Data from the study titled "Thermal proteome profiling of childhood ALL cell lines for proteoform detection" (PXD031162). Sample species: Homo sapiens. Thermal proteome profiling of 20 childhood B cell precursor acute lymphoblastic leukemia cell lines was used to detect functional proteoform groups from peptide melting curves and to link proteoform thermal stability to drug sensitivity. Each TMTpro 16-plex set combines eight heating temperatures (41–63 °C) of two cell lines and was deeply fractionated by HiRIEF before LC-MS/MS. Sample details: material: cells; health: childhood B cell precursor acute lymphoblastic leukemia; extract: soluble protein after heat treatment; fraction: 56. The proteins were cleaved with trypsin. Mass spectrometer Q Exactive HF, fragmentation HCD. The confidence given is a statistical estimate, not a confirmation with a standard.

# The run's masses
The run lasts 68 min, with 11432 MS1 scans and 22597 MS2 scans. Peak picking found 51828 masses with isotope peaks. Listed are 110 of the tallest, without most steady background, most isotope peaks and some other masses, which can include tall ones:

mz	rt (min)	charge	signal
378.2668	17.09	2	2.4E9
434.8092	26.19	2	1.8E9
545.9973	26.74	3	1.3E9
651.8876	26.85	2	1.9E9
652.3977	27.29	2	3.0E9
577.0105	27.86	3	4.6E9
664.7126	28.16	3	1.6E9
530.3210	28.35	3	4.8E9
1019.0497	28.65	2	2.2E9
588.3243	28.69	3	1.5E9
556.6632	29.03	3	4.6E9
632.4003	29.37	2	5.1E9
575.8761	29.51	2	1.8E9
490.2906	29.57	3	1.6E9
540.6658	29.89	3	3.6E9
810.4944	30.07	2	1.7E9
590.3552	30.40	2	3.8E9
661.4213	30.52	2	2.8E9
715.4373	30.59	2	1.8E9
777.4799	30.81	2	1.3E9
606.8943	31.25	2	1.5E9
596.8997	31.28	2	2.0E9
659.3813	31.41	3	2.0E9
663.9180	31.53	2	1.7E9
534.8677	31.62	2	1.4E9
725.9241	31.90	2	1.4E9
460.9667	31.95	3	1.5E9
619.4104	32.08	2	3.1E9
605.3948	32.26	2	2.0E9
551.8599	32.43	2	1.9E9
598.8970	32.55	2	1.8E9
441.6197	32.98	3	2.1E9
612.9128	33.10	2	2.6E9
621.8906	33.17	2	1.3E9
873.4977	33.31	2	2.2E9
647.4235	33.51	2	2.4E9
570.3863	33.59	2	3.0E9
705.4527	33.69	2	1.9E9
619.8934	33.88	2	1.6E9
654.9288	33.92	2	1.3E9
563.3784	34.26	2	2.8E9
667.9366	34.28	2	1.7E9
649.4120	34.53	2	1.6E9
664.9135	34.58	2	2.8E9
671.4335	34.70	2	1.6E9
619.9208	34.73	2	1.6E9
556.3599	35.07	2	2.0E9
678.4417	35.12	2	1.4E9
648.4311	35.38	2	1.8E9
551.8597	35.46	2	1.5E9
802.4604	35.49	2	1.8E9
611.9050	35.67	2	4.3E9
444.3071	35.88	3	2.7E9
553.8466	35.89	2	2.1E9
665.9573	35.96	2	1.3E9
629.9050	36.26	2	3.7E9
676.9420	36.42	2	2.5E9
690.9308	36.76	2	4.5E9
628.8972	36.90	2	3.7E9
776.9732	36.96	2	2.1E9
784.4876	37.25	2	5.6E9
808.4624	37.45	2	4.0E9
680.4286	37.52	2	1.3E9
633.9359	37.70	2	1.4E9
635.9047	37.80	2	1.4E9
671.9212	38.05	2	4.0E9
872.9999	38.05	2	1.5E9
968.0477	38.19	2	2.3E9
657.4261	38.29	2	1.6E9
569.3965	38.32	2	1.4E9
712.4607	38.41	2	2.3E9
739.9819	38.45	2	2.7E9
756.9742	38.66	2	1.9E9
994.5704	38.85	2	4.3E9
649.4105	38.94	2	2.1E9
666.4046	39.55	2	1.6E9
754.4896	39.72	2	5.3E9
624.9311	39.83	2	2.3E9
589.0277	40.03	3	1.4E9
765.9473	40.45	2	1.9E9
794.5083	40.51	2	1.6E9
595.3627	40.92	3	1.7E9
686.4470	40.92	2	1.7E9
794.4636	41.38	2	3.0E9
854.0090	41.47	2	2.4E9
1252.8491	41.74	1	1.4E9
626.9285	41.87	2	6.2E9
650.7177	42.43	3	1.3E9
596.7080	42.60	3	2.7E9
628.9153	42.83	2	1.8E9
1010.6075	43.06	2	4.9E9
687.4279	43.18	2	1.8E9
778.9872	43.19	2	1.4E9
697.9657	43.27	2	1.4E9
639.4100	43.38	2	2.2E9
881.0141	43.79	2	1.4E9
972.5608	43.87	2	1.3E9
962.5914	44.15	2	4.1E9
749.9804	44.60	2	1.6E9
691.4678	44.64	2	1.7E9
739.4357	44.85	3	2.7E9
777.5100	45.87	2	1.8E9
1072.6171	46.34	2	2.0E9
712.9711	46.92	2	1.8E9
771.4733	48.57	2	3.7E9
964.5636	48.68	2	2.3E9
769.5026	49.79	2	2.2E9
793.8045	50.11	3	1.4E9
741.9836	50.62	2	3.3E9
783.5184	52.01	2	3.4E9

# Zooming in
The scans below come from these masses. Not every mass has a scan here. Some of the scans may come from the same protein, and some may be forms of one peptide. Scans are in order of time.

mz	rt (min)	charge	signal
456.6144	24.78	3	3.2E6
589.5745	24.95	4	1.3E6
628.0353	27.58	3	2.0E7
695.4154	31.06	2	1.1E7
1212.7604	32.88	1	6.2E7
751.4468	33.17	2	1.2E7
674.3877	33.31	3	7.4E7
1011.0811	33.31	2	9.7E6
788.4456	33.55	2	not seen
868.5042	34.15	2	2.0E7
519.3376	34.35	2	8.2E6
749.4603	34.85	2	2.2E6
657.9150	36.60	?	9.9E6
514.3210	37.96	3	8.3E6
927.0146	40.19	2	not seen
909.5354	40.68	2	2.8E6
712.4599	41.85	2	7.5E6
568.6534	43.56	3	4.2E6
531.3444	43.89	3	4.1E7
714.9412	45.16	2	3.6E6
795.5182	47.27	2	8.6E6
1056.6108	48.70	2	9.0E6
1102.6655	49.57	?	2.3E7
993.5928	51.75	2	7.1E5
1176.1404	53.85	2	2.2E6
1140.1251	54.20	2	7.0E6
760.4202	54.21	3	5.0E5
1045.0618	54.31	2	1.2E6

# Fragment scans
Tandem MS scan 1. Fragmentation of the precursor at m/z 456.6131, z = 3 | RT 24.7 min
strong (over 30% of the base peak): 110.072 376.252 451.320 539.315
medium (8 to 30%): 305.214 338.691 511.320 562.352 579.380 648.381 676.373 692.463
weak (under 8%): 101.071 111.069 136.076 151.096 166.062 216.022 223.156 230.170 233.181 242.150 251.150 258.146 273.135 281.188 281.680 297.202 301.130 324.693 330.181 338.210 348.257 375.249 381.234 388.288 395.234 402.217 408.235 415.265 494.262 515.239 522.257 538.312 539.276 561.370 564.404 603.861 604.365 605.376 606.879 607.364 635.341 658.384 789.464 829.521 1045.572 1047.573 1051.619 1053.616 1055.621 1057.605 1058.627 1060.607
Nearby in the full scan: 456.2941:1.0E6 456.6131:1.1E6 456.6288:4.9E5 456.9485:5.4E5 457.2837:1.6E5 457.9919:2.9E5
Candidates, best first:
- (+304.21)-AYHAGLK(+304.21), 0.40
Fragment matches:
  451.320 y1
  564.404 y2
  692.463 y4
  829.521 y5
  415.265 y5^2
  376.252 b1
  539.315 b2
  676.373 b3
  338.691 b3^2
  348.257 a1
  511.320 a2
  648.381 a3
  242.150 AGL internal
  273.135 YH-CO internal
  301.130 YH internal
  110.072 Imm-H
  136.076 Imm-Y
  305.214 whole tag

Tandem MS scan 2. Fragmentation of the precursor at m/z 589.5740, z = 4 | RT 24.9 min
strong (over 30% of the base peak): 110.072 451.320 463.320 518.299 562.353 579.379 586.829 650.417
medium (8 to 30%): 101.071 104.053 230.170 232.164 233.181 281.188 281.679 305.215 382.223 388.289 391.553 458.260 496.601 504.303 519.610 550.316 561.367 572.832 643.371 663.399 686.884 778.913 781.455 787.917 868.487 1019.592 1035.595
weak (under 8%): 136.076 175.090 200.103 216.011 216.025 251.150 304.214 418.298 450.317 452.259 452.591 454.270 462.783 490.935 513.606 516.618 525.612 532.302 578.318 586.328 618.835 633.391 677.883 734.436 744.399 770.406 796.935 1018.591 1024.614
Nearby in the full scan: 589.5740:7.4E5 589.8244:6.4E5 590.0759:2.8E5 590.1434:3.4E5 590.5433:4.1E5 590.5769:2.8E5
Candidates, best first:
- (+304.21)-RPVSYQHLSN(+0.98)SMAQK(+304.21), 0.99
Fragment matches:
  451.320 y1
  579.379 y2
  650.417 y3
  781.455 y4
  868.487 y5
  454.270 b5^2
  1035.595 b6
  518.299 b6^2
  586.829 b7^2
  391.553 b7^3
  643.371 b8^2
  686.884 b9^2
  458.260 b9^3
  744.399 b10^2
  496.601 b10^3
  787.917 b11^2
  525.612 b11^3
  561.367 y2-H2O
  562.353 y2-NH3
  281.679 y2-NH3^2
  633.391 y3-NH3
  578.318 b7-NH3^2
  677.883 b9-H2O^2
  778.913 b11-H2O^2
  200.103 AQ internal
  251.150 HL internal
  101.071 Imm-Q
  104.053 Imm-M
  110.072 Imm-H
  136.076 Imm-Y
  305.215 whole tag

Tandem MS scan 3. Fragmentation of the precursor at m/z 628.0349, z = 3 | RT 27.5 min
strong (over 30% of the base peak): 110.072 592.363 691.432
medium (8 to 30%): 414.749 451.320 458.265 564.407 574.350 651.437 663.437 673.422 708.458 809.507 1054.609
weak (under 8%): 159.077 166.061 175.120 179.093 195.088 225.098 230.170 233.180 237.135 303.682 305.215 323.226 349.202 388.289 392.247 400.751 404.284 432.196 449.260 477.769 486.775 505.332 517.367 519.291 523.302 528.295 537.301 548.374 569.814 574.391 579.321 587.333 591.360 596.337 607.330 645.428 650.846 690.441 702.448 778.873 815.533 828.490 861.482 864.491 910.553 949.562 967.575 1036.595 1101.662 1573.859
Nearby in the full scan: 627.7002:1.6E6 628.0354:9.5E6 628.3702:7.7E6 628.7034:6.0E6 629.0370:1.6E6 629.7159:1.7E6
Candidates, best first:
- (+304.21)-SLSVHSGTTGSLK(+304.21), 0.99
Fragment matches:
  451.320 y1
  564.407 y2
  651.437 y3
  708.458 y4
  809.507 y5
  910.553 y6
  967.575 y7
  1054.609 y8
  596.337 y9^2
  392.247 b1
  505.332 b2
  592.363 b3
  691.432 b4
  828.490 b5
  414.749 b5^2
  458.265 b6^2
  486.775 b7^2
  537.301 b8^2
  690.441 y4-H2O
  949.562 y7-H2O
  1036.595 y8-H2O
  519.291 y8-NH3^2
  587.333 y9-H2O^2
  574.350 b3-H2O
  673.422 b4-H2O
  449.260 b6-H2O^2
  477.769 b7-H2O^2
  528.295 b8-H2O^2
  607.330 b10-H2O^2
  650.846 b11-H2O^2
  663.437 a4
  159.077 GT internal
  225.098 HS internal
  237.135 VH internal
  110.072 Imm-H
  305.215 whole tag

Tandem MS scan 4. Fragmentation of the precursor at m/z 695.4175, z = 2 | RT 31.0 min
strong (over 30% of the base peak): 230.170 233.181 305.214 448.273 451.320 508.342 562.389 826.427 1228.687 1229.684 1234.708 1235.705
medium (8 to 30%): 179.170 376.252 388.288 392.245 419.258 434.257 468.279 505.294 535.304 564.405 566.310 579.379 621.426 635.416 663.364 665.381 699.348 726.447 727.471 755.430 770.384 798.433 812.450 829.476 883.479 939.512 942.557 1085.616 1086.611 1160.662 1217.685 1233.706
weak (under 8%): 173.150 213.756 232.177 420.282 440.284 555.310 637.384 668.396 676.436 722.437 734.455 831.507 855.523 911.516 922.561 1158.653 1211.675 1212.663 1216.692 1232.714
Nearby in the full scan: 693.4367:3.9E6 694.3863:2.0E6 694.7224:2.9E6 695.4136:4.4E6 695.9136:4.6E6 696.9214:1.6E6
Candidates, best first:
- (+304.21)-YSLSPSK(+304.21), 0.60
Fragment matches:
  451.320 y1
  722.437 y4
  922.561 y6
  468.279 b1
  555.310 b2
  668.396 b3
  755.430 b4
  939.512 b6
  440.284 a1
  911.516 a6
  305.214 whole tag

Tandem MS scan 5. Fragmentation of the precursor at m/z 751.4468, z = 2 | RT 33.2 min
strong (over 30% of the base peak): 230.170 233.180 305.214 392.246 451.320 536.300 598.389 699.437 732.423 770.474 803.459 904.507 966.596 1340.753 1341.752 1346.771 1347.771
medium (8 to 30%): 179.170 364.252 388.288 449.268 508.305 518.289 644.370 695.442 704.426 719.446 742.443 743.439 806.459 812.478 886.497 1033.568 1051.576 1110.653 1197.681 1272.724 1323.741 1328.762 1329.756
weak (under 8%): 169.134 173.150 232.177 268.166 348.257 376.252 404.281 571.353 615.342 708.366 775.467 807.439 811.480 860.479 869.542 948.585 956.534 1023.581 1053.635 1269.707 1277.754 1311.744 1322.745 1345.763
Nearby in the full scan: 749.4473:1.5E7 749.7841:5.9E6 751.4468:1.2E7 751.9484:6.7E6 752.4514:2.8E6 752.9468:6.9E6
Candidates, best first:
- (+304.21)-SGSPVATFK(+304.21), 0.99
Fragment matches:
  451.320 y1
  598.389 y2
  699.437 y3
  770.474 y4
  869.542 y5
  966.596 y6
  1053.635 y7
  1110.653 y8
  392.246 b1
  449.268 b2
  536.300 b3
  732.423 b5
  803.459 b6
  904.507 b7
  1051.576 b8
  948.585 y6-H2O
  518.289 b3-H2O
  615.342 b4-H2O
  886.497 b7-H2O
  1033.568 b8-H2O
  364.252 a1
  508.305 a3
  704.426 a5
  775.467 a6
  1023.581 a8
  742.443 precursor-H2O^2
  268.166 PVA internal
  305.214 whole tag

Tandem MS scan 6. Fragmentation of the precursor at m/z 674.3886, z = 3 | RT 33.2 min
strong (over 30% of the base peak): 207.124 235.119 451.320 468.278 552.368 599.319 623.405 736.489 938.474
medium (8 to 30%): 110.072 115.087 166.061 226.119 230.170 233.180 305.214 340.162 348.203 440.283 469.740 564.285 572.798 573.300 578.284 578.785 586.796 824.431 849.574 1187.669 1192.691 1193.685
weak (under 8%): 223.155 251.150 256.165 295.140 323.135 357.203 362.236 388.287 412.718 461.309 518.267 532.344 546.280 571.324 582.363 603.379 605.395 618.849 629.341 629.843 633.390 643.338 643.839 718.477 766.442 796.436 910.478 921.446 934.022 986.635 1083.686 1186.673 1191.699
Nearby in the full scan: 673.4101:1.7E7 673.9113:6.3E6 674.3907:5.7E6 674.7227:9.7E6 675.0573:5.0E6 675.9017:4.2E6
Candidates, best first:
- (+304.21)-YMPQNPHIIATK(+304.21), 0.99
Fragment matches:
  451.320 y1
  552.368 y2
  623.405 y3
  736.489 y4
  849.574 y5
  986.635 y6
  1083.686 y7
  468.278 b1
  599.319 b2
  824.431 b4
  938.474 b5
  586.796 b7^2
  643.338 b8^2
  605.395 y3-H2O
  718.477 y4-H2O
  921.446 b5-NH3
  578.284 b7-NH3^2
  440.283 a1
  571.324 a2
  796.436 a4
  910.478 a5
  207.124 PH-CO internal
  223.155 HI-CO internal
  226.119 PQ internal
  235.119 PH internal
  251.150 HI internal
  340.162 PQN internal
  348.203 PHI internal
  110.072 Imm-H
  305.214 whole tag
  578.785 b7-NH3^2 M+1
  643.839 b8^2 M+1

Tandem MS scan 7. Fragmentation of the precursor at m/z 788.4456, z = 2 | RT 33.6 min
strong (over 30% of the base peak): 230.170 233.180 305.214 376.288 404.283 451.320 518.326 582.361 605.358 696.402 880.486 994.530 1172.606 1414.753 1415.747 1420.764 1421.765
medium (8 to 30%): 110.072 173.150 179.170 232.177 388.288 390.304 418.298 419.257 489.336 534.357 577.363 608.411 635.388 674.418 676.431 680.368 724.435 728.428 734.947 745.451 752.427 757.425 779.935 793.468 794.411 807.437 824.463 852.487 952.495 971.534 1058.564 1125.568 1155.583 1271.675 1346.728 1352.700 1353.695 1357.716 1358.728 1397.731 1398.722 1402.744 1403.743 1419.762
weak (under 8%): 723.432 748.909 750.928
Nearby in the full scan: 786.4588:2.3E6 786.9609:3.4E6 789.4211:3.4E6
Candidates, best first:
- (+304.21)-VNSFQNMK(+304.21), 0.99
Fragment matches:
  451.320 y1
  582.361 y2
  696.402 y3
  824.463 y4
  971.534 y5
  1058.564 y6
  1172.606 y7
  404.283 b1
  518.326 b2
  605.358 b3
  752.427 b4
  880.486 b5
  994.530 b6
  1125.568 b7
  807.437 y4-NH3
  1155.583 y7-NH3
  376.288 a1
  577.363 a3
  724.435 a4
  852.487 a5
  779.935 precursor-NH3^2
  305.214 whole tag

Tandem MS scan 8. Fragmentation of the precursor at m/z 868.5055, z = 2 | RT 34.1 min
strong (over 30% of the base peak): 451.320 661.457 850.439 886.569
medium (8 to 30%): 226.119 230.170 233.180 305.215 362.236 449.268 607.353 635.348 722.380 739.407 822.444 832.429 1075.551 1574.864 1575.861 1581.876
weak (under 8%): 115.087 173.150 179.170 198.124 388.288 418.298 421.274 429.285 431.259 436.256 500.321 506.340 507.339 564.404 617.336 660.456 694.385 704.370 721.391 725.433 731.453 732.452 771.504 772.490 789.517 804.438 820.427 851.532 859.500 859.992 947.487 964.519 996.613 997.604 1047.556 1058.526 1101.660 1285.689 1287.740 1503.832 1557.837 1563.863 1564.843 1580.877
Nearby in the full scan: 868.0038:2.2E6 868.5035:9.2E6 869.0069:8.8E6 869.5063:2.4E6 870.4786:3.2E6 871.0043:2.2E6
Candidates, best first:
- (+304.21)-GSWSQPQPLK(+304.21), 0.99
Fragment matches:
  451.320 y1
  564.404 y2
  661.457 y3
  789.517 y4
  886.569 y5
  1101.660 y7
  1287.740 y8
  362.236 b1
  449.268 b2
  635.348 b3
  722.380 b4
  850.439 b5
  947.487 b6
  1075.551 b7
  1285.689 b9
  771.504 y4-H2O
  772.490 y4-NH3
  997.604 y6-NH3
  431.259 b2-H2O
  617.336 b3-H2O
  704.370 b4-H2O
  832.429 b5-H2O
  1058.526 b7-NH3
  421.274 a2
  607.353 a3
  694.385 a4
  822.444 a5
  1047.556 a7
  859.500 precursor-H2O^2
  859.992 precursor-NH3^2
  198.124 QP-CO internal
  226.119 QP internal
  436.256 PQPL internal
  305.215 whole tag

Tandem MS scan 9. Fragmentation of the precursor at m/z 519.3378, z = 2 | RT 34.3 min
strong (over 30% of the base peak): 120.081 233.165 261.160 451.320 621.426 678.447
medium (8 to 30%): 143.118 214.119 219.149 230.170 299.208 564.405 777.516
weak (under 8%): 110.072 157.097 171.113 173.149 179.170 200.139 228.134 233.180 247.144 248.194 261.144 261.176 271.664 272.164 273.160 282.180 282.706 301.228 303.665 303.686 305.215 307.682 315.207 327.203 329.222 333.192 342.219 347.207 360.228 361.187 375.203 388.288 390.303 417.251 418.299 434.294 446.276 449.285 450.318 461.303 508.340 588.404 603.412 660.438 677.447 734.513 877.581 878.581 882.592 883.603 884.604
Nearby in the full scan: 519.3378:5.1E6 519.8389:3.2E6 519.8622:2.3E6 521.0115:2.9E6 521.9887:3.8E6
Candidates, best first:
- IFVGGIK(+304.21), 0.85
- LFVGGIK(+304.21), 0.05
- LFVGGLK(+304.21), 0.05
I/L variants: identical fragment masses.
Fragment matches under the best match:
  451.320 y1
  564.405 y2
  621.426 y3
  678.447 y4
  777.516 y5
  261.160 b2
  360.228 b3
  417.251 b4
  434.294 y1-NH3
  603.412 y3-H2O
  660.438 y4-H2O
  342.219 b3-H2O
  233.165 a2
  143.118 GI-CO internal
  157.097 VG internal
  171.113 GI internal
  214.119 VGG internal
  219.149 FV-CO internal
  228.134 GGI internal
  247.144 FV internal
  327.203 VGGI internal
  361.187 FVGG internal
  120.081 Imm-F
  305.215 whole tag

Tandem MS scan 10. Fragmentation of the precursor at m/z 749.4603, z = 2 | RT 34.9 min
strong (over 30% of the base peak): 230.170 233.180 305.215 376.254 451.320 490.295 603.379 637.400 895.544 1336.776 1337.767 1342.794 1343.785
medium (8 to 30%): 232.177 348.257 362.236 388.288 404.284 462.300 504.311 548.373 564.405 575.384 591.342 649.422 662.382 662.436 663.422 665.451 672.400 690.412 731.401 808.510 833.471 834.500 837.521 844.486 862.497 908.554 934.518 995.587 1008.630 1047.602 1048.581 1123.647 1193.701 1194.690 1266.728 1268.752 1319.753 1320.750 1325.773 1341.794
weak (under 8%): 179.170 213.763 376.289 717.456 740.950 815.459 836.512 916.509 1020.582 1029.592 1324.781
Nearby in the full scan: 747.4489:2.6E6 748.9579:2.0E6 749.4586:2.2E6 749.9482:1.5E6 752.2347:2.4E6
Candidates, best first:
- (+304.21)-GQISE(+14.02)TLK(+304.21), 0.90
Fragment matches:
  451.320 y1
  564.405 y2
  665.451 y3
  808.510 y4
  895.544 y5
  1008.630 y6
  362.236 b1
  490.295 b2
  603.379 b3
  690.412 b4
  833.471 b5
  934.518 b6
  1047.602 b7
  672.400 b4-H2O
  815.459 b5-H2O
  916.509 b6-H2O
  1029.592 b7-H2O
  462.300 a2
  575.384 a3
  740.950 precursor-NH3^2
  305.215 whole tag

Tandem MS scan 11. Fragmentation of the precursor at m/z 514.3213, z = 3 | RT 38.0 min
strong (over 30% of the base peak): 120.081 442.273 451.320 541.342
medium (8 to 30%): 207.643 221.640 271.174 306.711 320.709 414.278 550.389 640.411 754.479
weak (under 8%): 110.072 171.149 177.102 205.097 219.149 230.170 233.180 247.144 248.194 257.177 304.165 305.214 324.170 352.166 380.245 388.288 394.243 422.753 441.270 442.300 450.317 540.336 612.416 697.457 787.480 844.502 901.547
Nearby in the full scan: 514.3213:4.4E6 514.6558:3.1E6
Candidates, best first:
- (+304.21)-HVVFGFVK(+304.21), 0.99
Fragment matches:
  451.320 y1
  550.389 y2
  697.457 y3
  754.479 y4
  901.547 y5
  442.273 b1
  221.640 b1^2
  541.342 b2
  271.174 b2^2
  640.411 b3
  320.709 b3^2
  787.480 b4
  394.243 b4^2
  844.502 b5
  422.753 b5^2
  414.278 a1
  612.416 a3
  177.102 FG-CO internal
  205.097 FG internal
  219.149 VF-CO internal
  247.144 VF internal
  304.165 VFG internal
  352.166 FGF internal
  110.072 Imm-H
  120.081 Imm-F
  305.214 whole tag

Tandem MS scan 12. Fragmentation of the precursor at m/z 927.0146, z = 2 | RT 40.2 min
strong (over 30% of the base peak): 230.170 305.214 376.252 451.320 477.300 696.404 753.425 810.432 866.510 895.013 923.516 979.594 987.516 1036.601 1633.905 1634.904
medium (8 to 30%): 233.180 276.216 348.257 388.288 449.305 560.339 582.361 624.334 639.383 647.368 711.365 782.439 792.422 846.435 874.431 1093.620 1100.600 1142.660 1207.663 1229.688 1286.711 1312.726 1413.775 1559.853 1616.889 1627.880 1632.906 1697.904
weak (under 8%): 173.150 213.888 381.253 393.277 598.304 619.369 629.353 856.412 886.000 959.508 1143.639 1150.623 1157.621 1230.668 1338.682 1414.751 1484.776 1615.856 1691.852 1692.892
Candidates, best first:
- (+304.21)-ATM(+15.99)SYLLGGGMK(+304.21), 0.99
Fragment matches:
  451.320 y1
  582.361 y2
  639.383 y3
  696.404 y4
  753.425 y5
  866.510 y6
  979.594 y7
  1142.660 y8
  1229.688 y9
  376.252 b1
  477.300 b2
  624.334 b3
  711.365 b4
  874.431 b5
  987.516 b6
  1100.600 b7
  1157.621 b8
  1312.726 y10-CH4SO
  1413.775 y11-CH4SO
  560.339 b3-CH4SO
  647.368 b4-CH4SO
  810.432 b5-CH4SO
  856.412 b5-H2O
  923.516 b6-CH4SO
  1036.601 b7-CH4SO
  1093.620 b8-CH4SO
  1207.663 b10-CH4SO
  348.257 a1
  449.305 a2
  846.435 a5
  895.013 precursor-CH4SO^2
  305.214 whole tag

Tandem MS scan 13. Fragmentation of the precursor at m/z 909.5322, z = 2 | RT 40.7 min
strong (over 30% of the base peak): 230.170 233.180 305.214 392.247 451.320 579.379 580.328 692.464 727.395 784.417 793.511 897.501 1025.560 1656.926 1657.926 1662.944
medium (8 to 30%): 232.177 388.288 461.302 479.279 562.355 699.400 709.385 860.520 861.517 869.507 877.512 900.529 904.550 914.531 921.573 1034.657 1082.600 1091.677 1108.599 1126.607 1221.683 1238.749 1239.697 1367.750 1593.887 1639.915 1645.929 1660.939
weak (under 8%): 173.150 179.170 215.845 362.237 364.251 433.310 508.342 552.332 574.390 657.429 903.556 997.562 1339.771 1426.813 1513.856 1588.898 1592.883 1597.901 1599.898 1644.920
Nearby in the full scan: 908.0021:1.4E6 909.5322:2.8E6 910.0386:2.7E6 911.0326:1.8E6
Candidates, best first:
- (+304.21)-SSTFGLQTLQK(+304.21), 0.99
Fragment matches:
  451.320 y1
  579.379 y2
  692.464 y3
  793.511 y4
  921.573 y5
  1034.657 y6
  1091.677 y7
  1238.749 y8
  1426.813 y10
  392.247 b1
  479.279 b2
  580.328 b3
  727.395 b4
  784.417 b5
  897.501 b6
  1025.560 b7
  1126.607 b8
  1239.697 b9
  1367.750 b10
  433.310 y1-H2O
  562.355 y2-NH3
  903.556 y5-H2O
  904.550 y5-NH3
  709.385 b4-H2O
  1108.599 b8-H2O
  1221.683 b9-H2O
  364.251 a1
  552.332 a3
  699.400 a4
  869.507 a6
  997.562 a7
  900.529 precursor-H2O^2
  305.214 whole tag

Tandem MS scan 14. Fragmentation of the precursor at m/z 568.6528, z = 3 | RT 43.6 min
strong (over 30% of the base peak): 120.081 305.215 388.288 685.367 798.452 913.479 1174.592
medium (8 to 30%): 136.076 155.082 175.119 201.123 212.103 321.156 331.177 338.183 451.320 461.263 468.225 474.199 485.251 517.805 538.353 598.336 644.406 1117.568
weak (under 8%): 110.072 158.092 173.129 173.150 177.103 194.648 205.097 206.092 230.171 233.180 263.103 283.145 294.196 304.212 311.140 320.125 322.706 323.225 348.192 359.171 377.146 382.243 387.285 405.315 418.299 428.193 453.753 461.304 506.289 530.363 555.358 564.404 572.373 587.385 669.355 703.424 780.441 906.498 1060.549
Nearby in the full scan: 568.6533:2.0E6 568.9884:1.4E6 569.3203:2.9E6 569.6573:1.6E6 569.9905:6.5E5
Candidates, best first:
- K(+304.21)PGGFDISLFYR, 0.65
- (+304.21)-KPGGFDISLFYR, 0.35
Localization is not certain.
Fragment matches under the best match:
  175.119 y1
  338.183 y2
  485.251 y3
  598.336 y4
  685.367 y5
  798.452 y6
  913.479 y7
  1060.549 y8
  1117.568 y9
  1174.592 y10
  530.363 b2
  587.385 b3
  294.196 b3^2
  644.406 b4
  322.706 b4^2
  906.498 b6
  453.753 b6^2
  158.092 y1-NH3
  321.156 y2-NH3
  468.225 y3-NH3
  780.441 y6-H2O
  405.315 a1
  155.082 PG internal
  173.129 IS-CO internal
  177.103 GF-CO internal
  201.123 IS internal
  205.097 GF internal
  212.103 PGG internal
  263.103 FD internal
  283.145 FY-CO internal
  311.140 FY internal
  320.125 GFD internal
  348.192 SLF internal
  359.171 PGGF internal
  377.146 GGFD internal
  474.199 PGGFD internal
  120.081 Imm-F
  136.076 Imm-Y
  305.215 whole tag

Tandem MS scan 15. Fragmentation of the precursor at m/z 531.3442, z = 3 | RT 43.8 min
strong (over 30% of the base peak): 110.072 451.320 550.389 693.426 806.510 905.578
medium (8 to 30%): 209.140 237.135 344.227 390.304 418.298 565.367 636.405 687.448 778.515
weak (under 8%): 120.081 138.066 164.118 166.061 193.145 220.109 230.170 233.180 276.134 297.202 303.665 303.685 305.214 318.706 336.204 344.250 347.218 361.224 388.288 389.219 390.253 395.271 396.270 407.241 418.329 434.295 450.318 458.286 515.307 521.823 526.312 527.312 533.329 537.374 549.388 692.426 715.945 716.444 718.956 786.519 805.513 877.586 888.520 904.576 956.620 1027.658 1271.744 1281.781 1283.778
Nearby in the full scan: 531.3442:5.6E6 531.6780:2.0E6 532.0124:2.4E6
Candidates, best first:
- (+304.21)-LFAGLVHVK(+304.21), 0.99
Fragment matches:
  451.320 y1
  550.389 y2
  687.448 y3
  344.227 y3^2
  786.519 y4
  956.620 y6
  1027.658 y7
  418.298 b1
  565.367 b2
  636.405 b3
  693.426 b4
  806.510 b5
  905.578 b6
  521.823 b7^2
  434.295 y1-NH3
  390.304 a1
  537.374 a2
  778.515 a5
  877.586 a6
  209.140 VH-CO internal
  237.135 VH internal
  276.134 FAG internal
  336.204 VHV internal
  389.219 FAGL internal
  407.241 GLVH internal
  110.072 Imm-H
  120.081 Imm-F
  305.214 whole tag

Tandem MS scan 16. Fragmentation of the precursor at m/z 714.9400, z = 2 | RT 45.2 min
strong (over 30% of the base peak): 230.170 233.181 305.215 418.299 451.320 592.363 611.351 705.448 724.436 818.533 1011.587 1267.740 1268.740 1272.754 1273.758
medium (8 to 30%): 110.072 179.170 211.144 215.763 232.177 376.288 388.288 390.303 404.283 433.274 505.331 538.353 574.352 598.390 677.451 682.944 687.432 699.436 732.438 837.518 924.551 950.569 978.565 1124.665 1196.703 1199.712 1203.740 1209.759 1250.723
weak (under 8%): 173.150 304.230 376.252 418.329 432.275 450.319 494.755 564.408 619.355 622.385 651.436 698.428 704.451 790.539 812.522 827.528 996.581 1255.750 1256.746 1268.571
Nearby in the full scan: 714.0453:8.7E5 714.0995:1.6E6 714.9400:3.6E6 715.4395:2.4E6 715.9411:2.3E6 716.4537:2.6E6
Candidates, best first:
- (+304.21)-LSSLLC(+57.02)K(+304.21), 0.99
Fragment matches:
  451.320 y1
  611.351 y2
  724.436 y3
  837.518 y4
  924.551 y5
  1011.587 y6
  418.299 b1
  505.331 b2
  592.363 b3
  705.448 b4
  818.533 b5
  978.565 b6
  574.352 b3-H2O
  687.432 b4-H2O
  390.303 a1
  677.451 a4
  790.539 a5
  950.569 a6
  305.215 whole tag

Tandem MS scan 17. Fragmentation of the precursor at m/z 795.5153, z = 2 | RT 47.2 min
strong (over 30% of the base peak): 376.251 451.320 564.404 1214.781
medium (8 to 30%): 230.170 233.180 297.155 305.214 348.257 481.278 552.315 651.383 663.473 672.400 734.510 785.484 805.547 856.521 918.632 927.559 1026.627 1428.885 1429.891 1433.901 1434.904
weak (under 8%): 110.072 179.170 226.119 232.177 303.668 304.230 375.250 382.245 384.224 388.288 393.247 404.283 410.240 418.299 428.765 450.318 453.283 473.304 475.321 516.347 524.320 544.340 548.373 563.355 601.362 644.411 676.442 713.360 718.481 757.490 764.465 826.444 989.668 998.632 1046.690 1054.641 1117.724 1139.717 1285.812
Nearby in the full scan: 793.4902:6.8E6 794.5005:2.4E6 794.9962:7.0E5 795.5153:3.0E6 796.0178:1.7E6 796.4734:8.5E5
Candidates, best first:
- (+304.21)-APAGALAAVLK(+304.21), 0.99
Fragment matches:
  451.320 y1
  564.404 y2
  663.473 y3
  734.510 y4
  805.547 y5
  918.632 y6
  989.668 y7
  1046.690 y8
  1117.724 y9
  1214.781 y10
  376.251 b1
  473.304 b2
  544.340 b3
  601.362 b4
  672.400 b5
  785.484 b6
  856.521 b7
  927.559 b8
  1026.627 b9
  1139.717 b10
  348.257 a1
  516.347 a3
  757.490 a6
  998.632 a9
  226.119 PAG internal
  297.155 PAGA internal
  410.240 PAGAL internal
  481.278 PAGALA internal
  305.214 whole tag

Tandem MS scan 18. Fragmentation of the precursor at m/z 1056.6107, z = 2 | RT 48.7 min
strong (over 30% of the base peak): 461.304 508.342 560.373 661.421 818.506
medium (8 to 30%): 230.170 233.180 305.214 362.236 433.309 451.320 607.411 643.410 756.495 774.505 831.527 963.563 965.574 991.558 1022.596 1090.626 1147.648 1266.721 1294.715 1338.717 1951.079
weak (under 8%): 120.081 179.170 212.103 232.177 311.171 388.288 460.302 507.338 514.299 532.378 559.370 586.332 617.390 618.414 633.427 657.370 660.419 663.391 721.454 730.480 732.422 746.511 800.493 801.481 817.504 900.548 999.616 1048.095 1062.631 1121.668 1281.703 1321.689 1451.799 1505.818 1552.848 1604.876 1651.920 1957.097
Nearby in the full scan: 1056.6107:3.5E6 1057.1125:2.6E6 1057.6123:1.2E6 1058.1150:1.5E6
Candidates, best first:
- (+304.21)-GVVTIGC(+57.02)VGFPNVGK(+304.21), 0.99
Fragment matches:
  451.320 y1
  508.342 y2
  607.411 y3
  721.454 y4
  818.506 y5
  965.574 y6
  1022.596 y7
  1121.668 y8
  1281.703 y9
  1338.717 y10
  1451.799 y11
  1552.848 y12
  1651.920 y13
  362.236 b1
  461.304 b2
  560.373 b3
  661.421 b4
  774.505 b5
  831.527 b6
  991.558 b7
  1090.626 b8
  1147.648 b9
  1294.715 b10
  1505.818 b12
  1604.876 b13
  801.481 y5-NH3
  1321.689 y10-NH3
  643.410 b4-H2O
  756.495 b5-H2O
  433.309 a2
  532.378 a3
  633.427 a4
  746.511 a5
  963.563 a7
  1062.631 a8
  1266.721 a10
  1048.095 precursor-NH3^2
  212.103 PN internal
  311.171 PNV internal
  120.081 Imm-F
  305.214 whole tag

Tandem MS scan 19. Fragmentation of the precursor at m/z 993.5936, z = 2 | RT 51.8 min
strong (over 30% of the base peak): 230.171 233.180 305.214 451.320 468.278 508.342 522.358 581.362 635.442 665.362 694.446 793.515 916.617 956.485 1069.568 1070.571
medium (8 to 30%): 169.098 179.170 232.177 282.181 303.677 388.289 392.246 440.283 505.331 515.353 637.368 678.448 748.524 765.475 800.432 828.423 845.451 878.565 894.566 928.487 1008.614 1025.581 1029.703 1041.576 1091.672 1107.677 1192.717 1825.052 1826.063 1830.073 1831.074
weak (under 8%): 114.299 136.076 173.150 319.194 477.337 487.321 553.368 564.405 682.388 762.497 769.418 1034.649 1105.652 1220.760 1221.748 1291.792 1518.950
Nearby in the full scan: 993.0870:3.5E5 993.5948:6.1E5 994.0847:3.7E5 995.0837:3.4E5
Candidates, best first:
- (+304.21)-SLC(+57.02)YQLPALLAK(+304.21) as its M+1 isotope, 0.99
Fragment matches:
  451.320 y1
  522.358 y2
  635.442 y3
  748.524 y4
  916.617 y6
  1029.703 y7
  515.353 y7^2
  392.246 b1
  505.331 b2
  665.362 b3
  828.423 b4
  956.485 b5
  1069.568 b6
  487.321 b2-H2O
  477.337 a2
  637.368 a3
  800.432 a4
  928.487 a5
  1041.576 a6
  282.181 LPA internal
  136.076 Imm-Y
  305.214 whole tag
  1070.571 b6 M+1

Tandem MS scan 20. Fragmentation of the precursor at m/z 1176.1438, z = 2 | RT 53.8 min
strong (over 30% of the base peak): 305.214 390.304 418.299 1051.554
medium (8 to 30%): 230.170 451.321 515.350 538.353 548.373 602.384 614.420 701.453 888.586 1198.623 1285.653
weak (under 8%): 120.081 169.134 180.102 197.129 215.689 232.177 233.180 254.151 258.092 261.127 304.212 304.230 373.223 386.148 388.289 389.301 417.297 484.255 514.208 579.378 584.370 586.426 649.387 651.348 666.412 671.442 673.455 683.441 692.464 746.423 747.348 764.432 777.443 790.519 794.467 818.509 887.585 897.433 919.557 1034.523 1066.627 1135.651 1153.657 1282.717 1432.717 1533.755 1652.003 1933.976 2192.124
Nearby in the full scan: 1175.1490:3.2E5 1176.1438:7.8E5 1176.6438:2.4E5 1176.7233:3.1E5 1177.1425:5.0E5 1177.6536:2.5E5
Candidates, best first:
- (+304.21)-LPVGFTFSFPC(+57.02)QQSK(+304.21), 0.99
Fragment matches:
  451.321 y1
  538.353 y2
  666.412 y3
  794.467 y4
  1051.554 y6
  1198.623 y7
  1285.653 y8
  1432.717 y9
  1933.976 y14
  418.299 b1
  515.350 b2
  614.420 b3
  671.442 b4
  818.509 b5
  919.557 b6
  1066.627 b7
  1153.657 b8
  649.387 y3-NH3
  777.443 y4-NH3
  1034.523 y6-NH3
  1135.651 b8-H2O
  1282.717 b9-H2O
  390.304 a1
  586.426 a3
  790.519 a5
  169.134 PV-CO internal
  197.129 PV internal
  254.151 PVG internal
  258.092 PC(+57.02) internal
  386.148 PC(+57.02)Q internal
  514.208 PC(+57.02)QQ internal
  120.081 Imm-F
  305.214 whole tag

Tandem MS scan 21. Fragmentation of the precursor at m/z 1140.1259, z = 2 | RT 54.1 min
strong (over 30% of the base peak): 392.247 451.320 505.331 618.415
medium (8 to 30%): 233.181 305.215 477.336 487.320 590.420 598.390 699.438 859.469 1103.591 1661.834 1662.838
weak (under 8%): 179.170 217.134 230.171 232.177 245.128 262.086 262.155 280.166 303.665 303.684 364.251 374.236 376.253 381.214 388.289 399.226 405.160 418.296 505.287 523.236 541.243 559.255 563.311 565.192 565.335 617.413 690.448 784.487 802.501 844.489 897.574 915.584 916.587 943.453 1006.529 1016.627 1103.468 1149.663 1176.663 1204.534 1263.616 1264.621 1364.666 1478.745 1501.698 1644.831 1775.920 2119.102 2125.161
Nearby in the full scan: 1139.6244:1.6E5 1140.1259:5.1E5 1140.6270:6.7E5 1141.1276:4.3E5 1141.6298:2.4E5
Candidates, best first:
- (+304.21)-SLIPSITC(+57.02)PFC(+57.02)TFK(+304.21), 0.99
Fragment matches:
  451.320 y1
  598.390 y2
  699.438 y3
  859.469 y4
  1006.529 y5
  1103.591 y6
  1263.616 y7
  1364.666 y8
  1661.834 y11
  392.247 b1
  505.331 b2
  618.415 b3
  802.501 b5
  915.584 b6
  1016.627 b7
  1176.663 b8
  487.320 b2-H2O
  784.487 b5-H2O
  897.574 b6-H2O
  364.251 a1
  477.336 a2
  590.420 a3
  217.134 PF-CO internal
  245.128 PF internal
  262.086 TC(+57.02) internal
  399.226 PSIT internal
  405.160 C(+57.02)PF internal
  559.255 PSITC(+57.02) internal
  565.192 C(+57.02)PFC(+57.02) internal
  305.215 whole tag
  916.587 b6 M+1
  1264.621 y7 M+1
  1662.838 y11 M+1

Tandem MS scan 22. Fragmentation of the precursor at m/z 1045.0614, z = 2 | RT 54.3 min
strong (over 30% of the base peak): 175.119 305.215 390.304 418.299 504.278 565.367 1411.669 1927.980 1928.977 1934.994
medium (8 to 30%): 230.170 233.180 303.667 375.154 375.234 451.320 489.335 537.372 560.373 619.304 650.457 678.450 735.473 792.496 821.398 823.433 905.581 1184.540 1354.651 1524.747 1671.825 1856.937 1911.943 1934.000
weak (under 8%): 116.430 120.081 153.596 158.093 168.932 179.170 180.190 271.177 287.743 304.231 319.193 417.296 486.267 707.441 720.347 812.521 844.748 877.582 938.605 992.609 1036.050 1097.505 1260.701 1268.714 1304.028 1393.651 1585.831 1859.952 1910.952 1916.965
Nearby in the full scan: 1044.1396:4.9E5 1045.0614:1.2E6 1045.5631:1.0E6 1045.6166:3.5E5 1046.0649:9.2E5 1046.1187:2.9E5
Candidates, best first:
- (+304.21)-LFIGGLSFETTDESLR, 0.99
Fragment matches:
  175.119 y1
  375.234 y3
  504.278 y4
  619.304 y5
  720.347 y6
  821.398 y7
  1097.505 y9
  1184.540 y10
  1354.651 y12
  1411.669 y13
  1524.747 y14
  1671.825 y15
  418.299 b1
  565.367 b2
  678.450 b3
  735.473 b4
  792.496 b5
  905.581 b6
  992.609 b7
  1268.714 b9
  1585.831 b12
  158.093 y1-NH3
  271.177 y2-NH3
  486.267 y4-H2O
  1393.651 y13-H2O
  390.304 a1
  537.372 a2
  650.457 a3
  877.582 a6
  1036.050 precursor-H2O^2
  120.081 Imm-F
  305.215 whole tag

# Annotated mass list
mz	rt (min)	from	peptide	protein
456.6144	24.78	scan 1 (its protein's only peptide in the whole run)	(+304.21)-AYHAGLK(+304.21) (only a guess)	RECQL5, if the peptide is right (rests on one peptide)
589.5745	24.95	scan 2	(+304.21)-RPVSYQHLSN(+0.98)SMAQK(+304.21)	ZNF217
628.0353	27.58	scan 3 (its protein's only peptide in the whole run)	(+304.21)-SLSVHSGTTGSLK(+304.21)	STYX (rests on one peptide)
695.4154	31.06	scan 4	(+304.21)-YSLSPSK(+304.21) (uncertain)	RANBP2 (or a close relative), if the peptide is right
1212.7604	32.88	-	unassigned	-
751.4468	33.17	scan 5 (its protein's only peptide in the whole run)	(+304.21)-SGSPVATFK(+304.21)	GRWD1 (rests on one peptide)
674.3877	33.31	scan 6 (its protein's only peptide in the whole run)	(+304.21)-YMPQNPHIIATK(+304.21)	RBBP7 (rests on one peptide)
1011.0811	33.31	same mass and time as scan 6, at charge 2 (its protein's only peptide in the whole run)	(+304.21)-YMPQNPHIIATK(+304.21)	RBBP7 (rests on one peptide)
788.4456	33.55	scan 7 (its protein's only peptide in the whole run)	(+304.21)-VNSFQNMK(+304.21)	YLPM1 (rests on one peptide)
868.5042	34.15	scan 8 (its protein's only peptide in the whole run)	(+304.21)-GSWSQPQPLK(+304.21)	RASAL3 (rests on one peptide)
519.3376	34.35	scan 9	IFVGGIK(+304.21)	HNRNPA1 (or a close relative)
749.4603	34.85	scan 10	(+304.21)-GQISE(+14.02)TLK(+304.21)	HK1
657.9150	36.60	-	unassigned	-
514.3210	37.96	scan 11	(+304.21)-HVVFGFVK(+304.21)	RANBP2
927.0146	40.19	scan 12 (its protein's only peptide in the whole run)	(+304.21)-ATM(+15.99)SYLLGGGMK(+304.21)	TTC19 (rests on one peptide)
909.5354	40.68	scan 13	(+304.21)-SSTFGLQTLQK(+304.21)	JMJD1C
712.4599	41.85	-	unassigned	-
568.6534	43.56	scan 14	K(+304.21)PGGFDISLFYR (site uncertain)	XRCC6
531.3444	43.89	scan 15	(+304.21)-LFAGLVHVK(+304.21)	CRYL1
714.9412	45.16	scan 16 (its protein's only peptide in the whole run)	(+304.21)-LSSLLC(+57.02)K(+304.21)	WRAP73 (rests on one peptide)
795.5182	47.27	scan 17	(+304.21)-APAGALAAVLK(+304.21)	DHPS
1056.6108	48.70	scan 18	(+304.21)-GVVTIGC(+57.02)VGFPNVGK(+304.21)	GNL1
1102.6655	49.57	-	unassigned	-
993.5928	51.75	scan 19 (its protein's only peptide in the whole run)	(+304.21)-SLC(+57.02)YQLPALLAK(+304.21) as its M+1 isotope	RECQL5 (rests on one peptide)
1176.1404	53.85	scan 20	(+304.21)-LPVGFTFSFPC(+57.02)QQSK(+304.21)	HK1
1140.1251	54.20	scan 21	(+304.21)-SLIPSITC(+57.02)PFC(+57.02)TFK(+304.21)	ZNF217
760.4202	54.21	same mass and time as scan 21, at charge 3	(+304.21)-SLIPSITC(+57.02)PFC(+57.02)TFK(+304.21)	ZNF217
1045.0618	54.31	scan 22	(+304.21)-LFIGGLSFETTDESLR	HNRNPA1 (or a close relative)

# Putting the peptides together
- Scans 2 and 21: 2 peptides of Zinc finger protein 217 (ZNF217, O75362). These scans cover residues 705-718 and 1015-1029 of its 1048 residues.
- Scans 9 and 22: 2 peptides of Heterogeneous nuclear ribonucleoprotein A1 (HNRNPA1, P09651). These scans cover residues 16-31 and 107-113 of its 372 residues. Each could also come from a close relative.
- Scans 10 and 20: 2 peptides of Hexokinase-1 (HK1, P19367). These scans cover residues 148-162 and 770-777 of its 917 residues.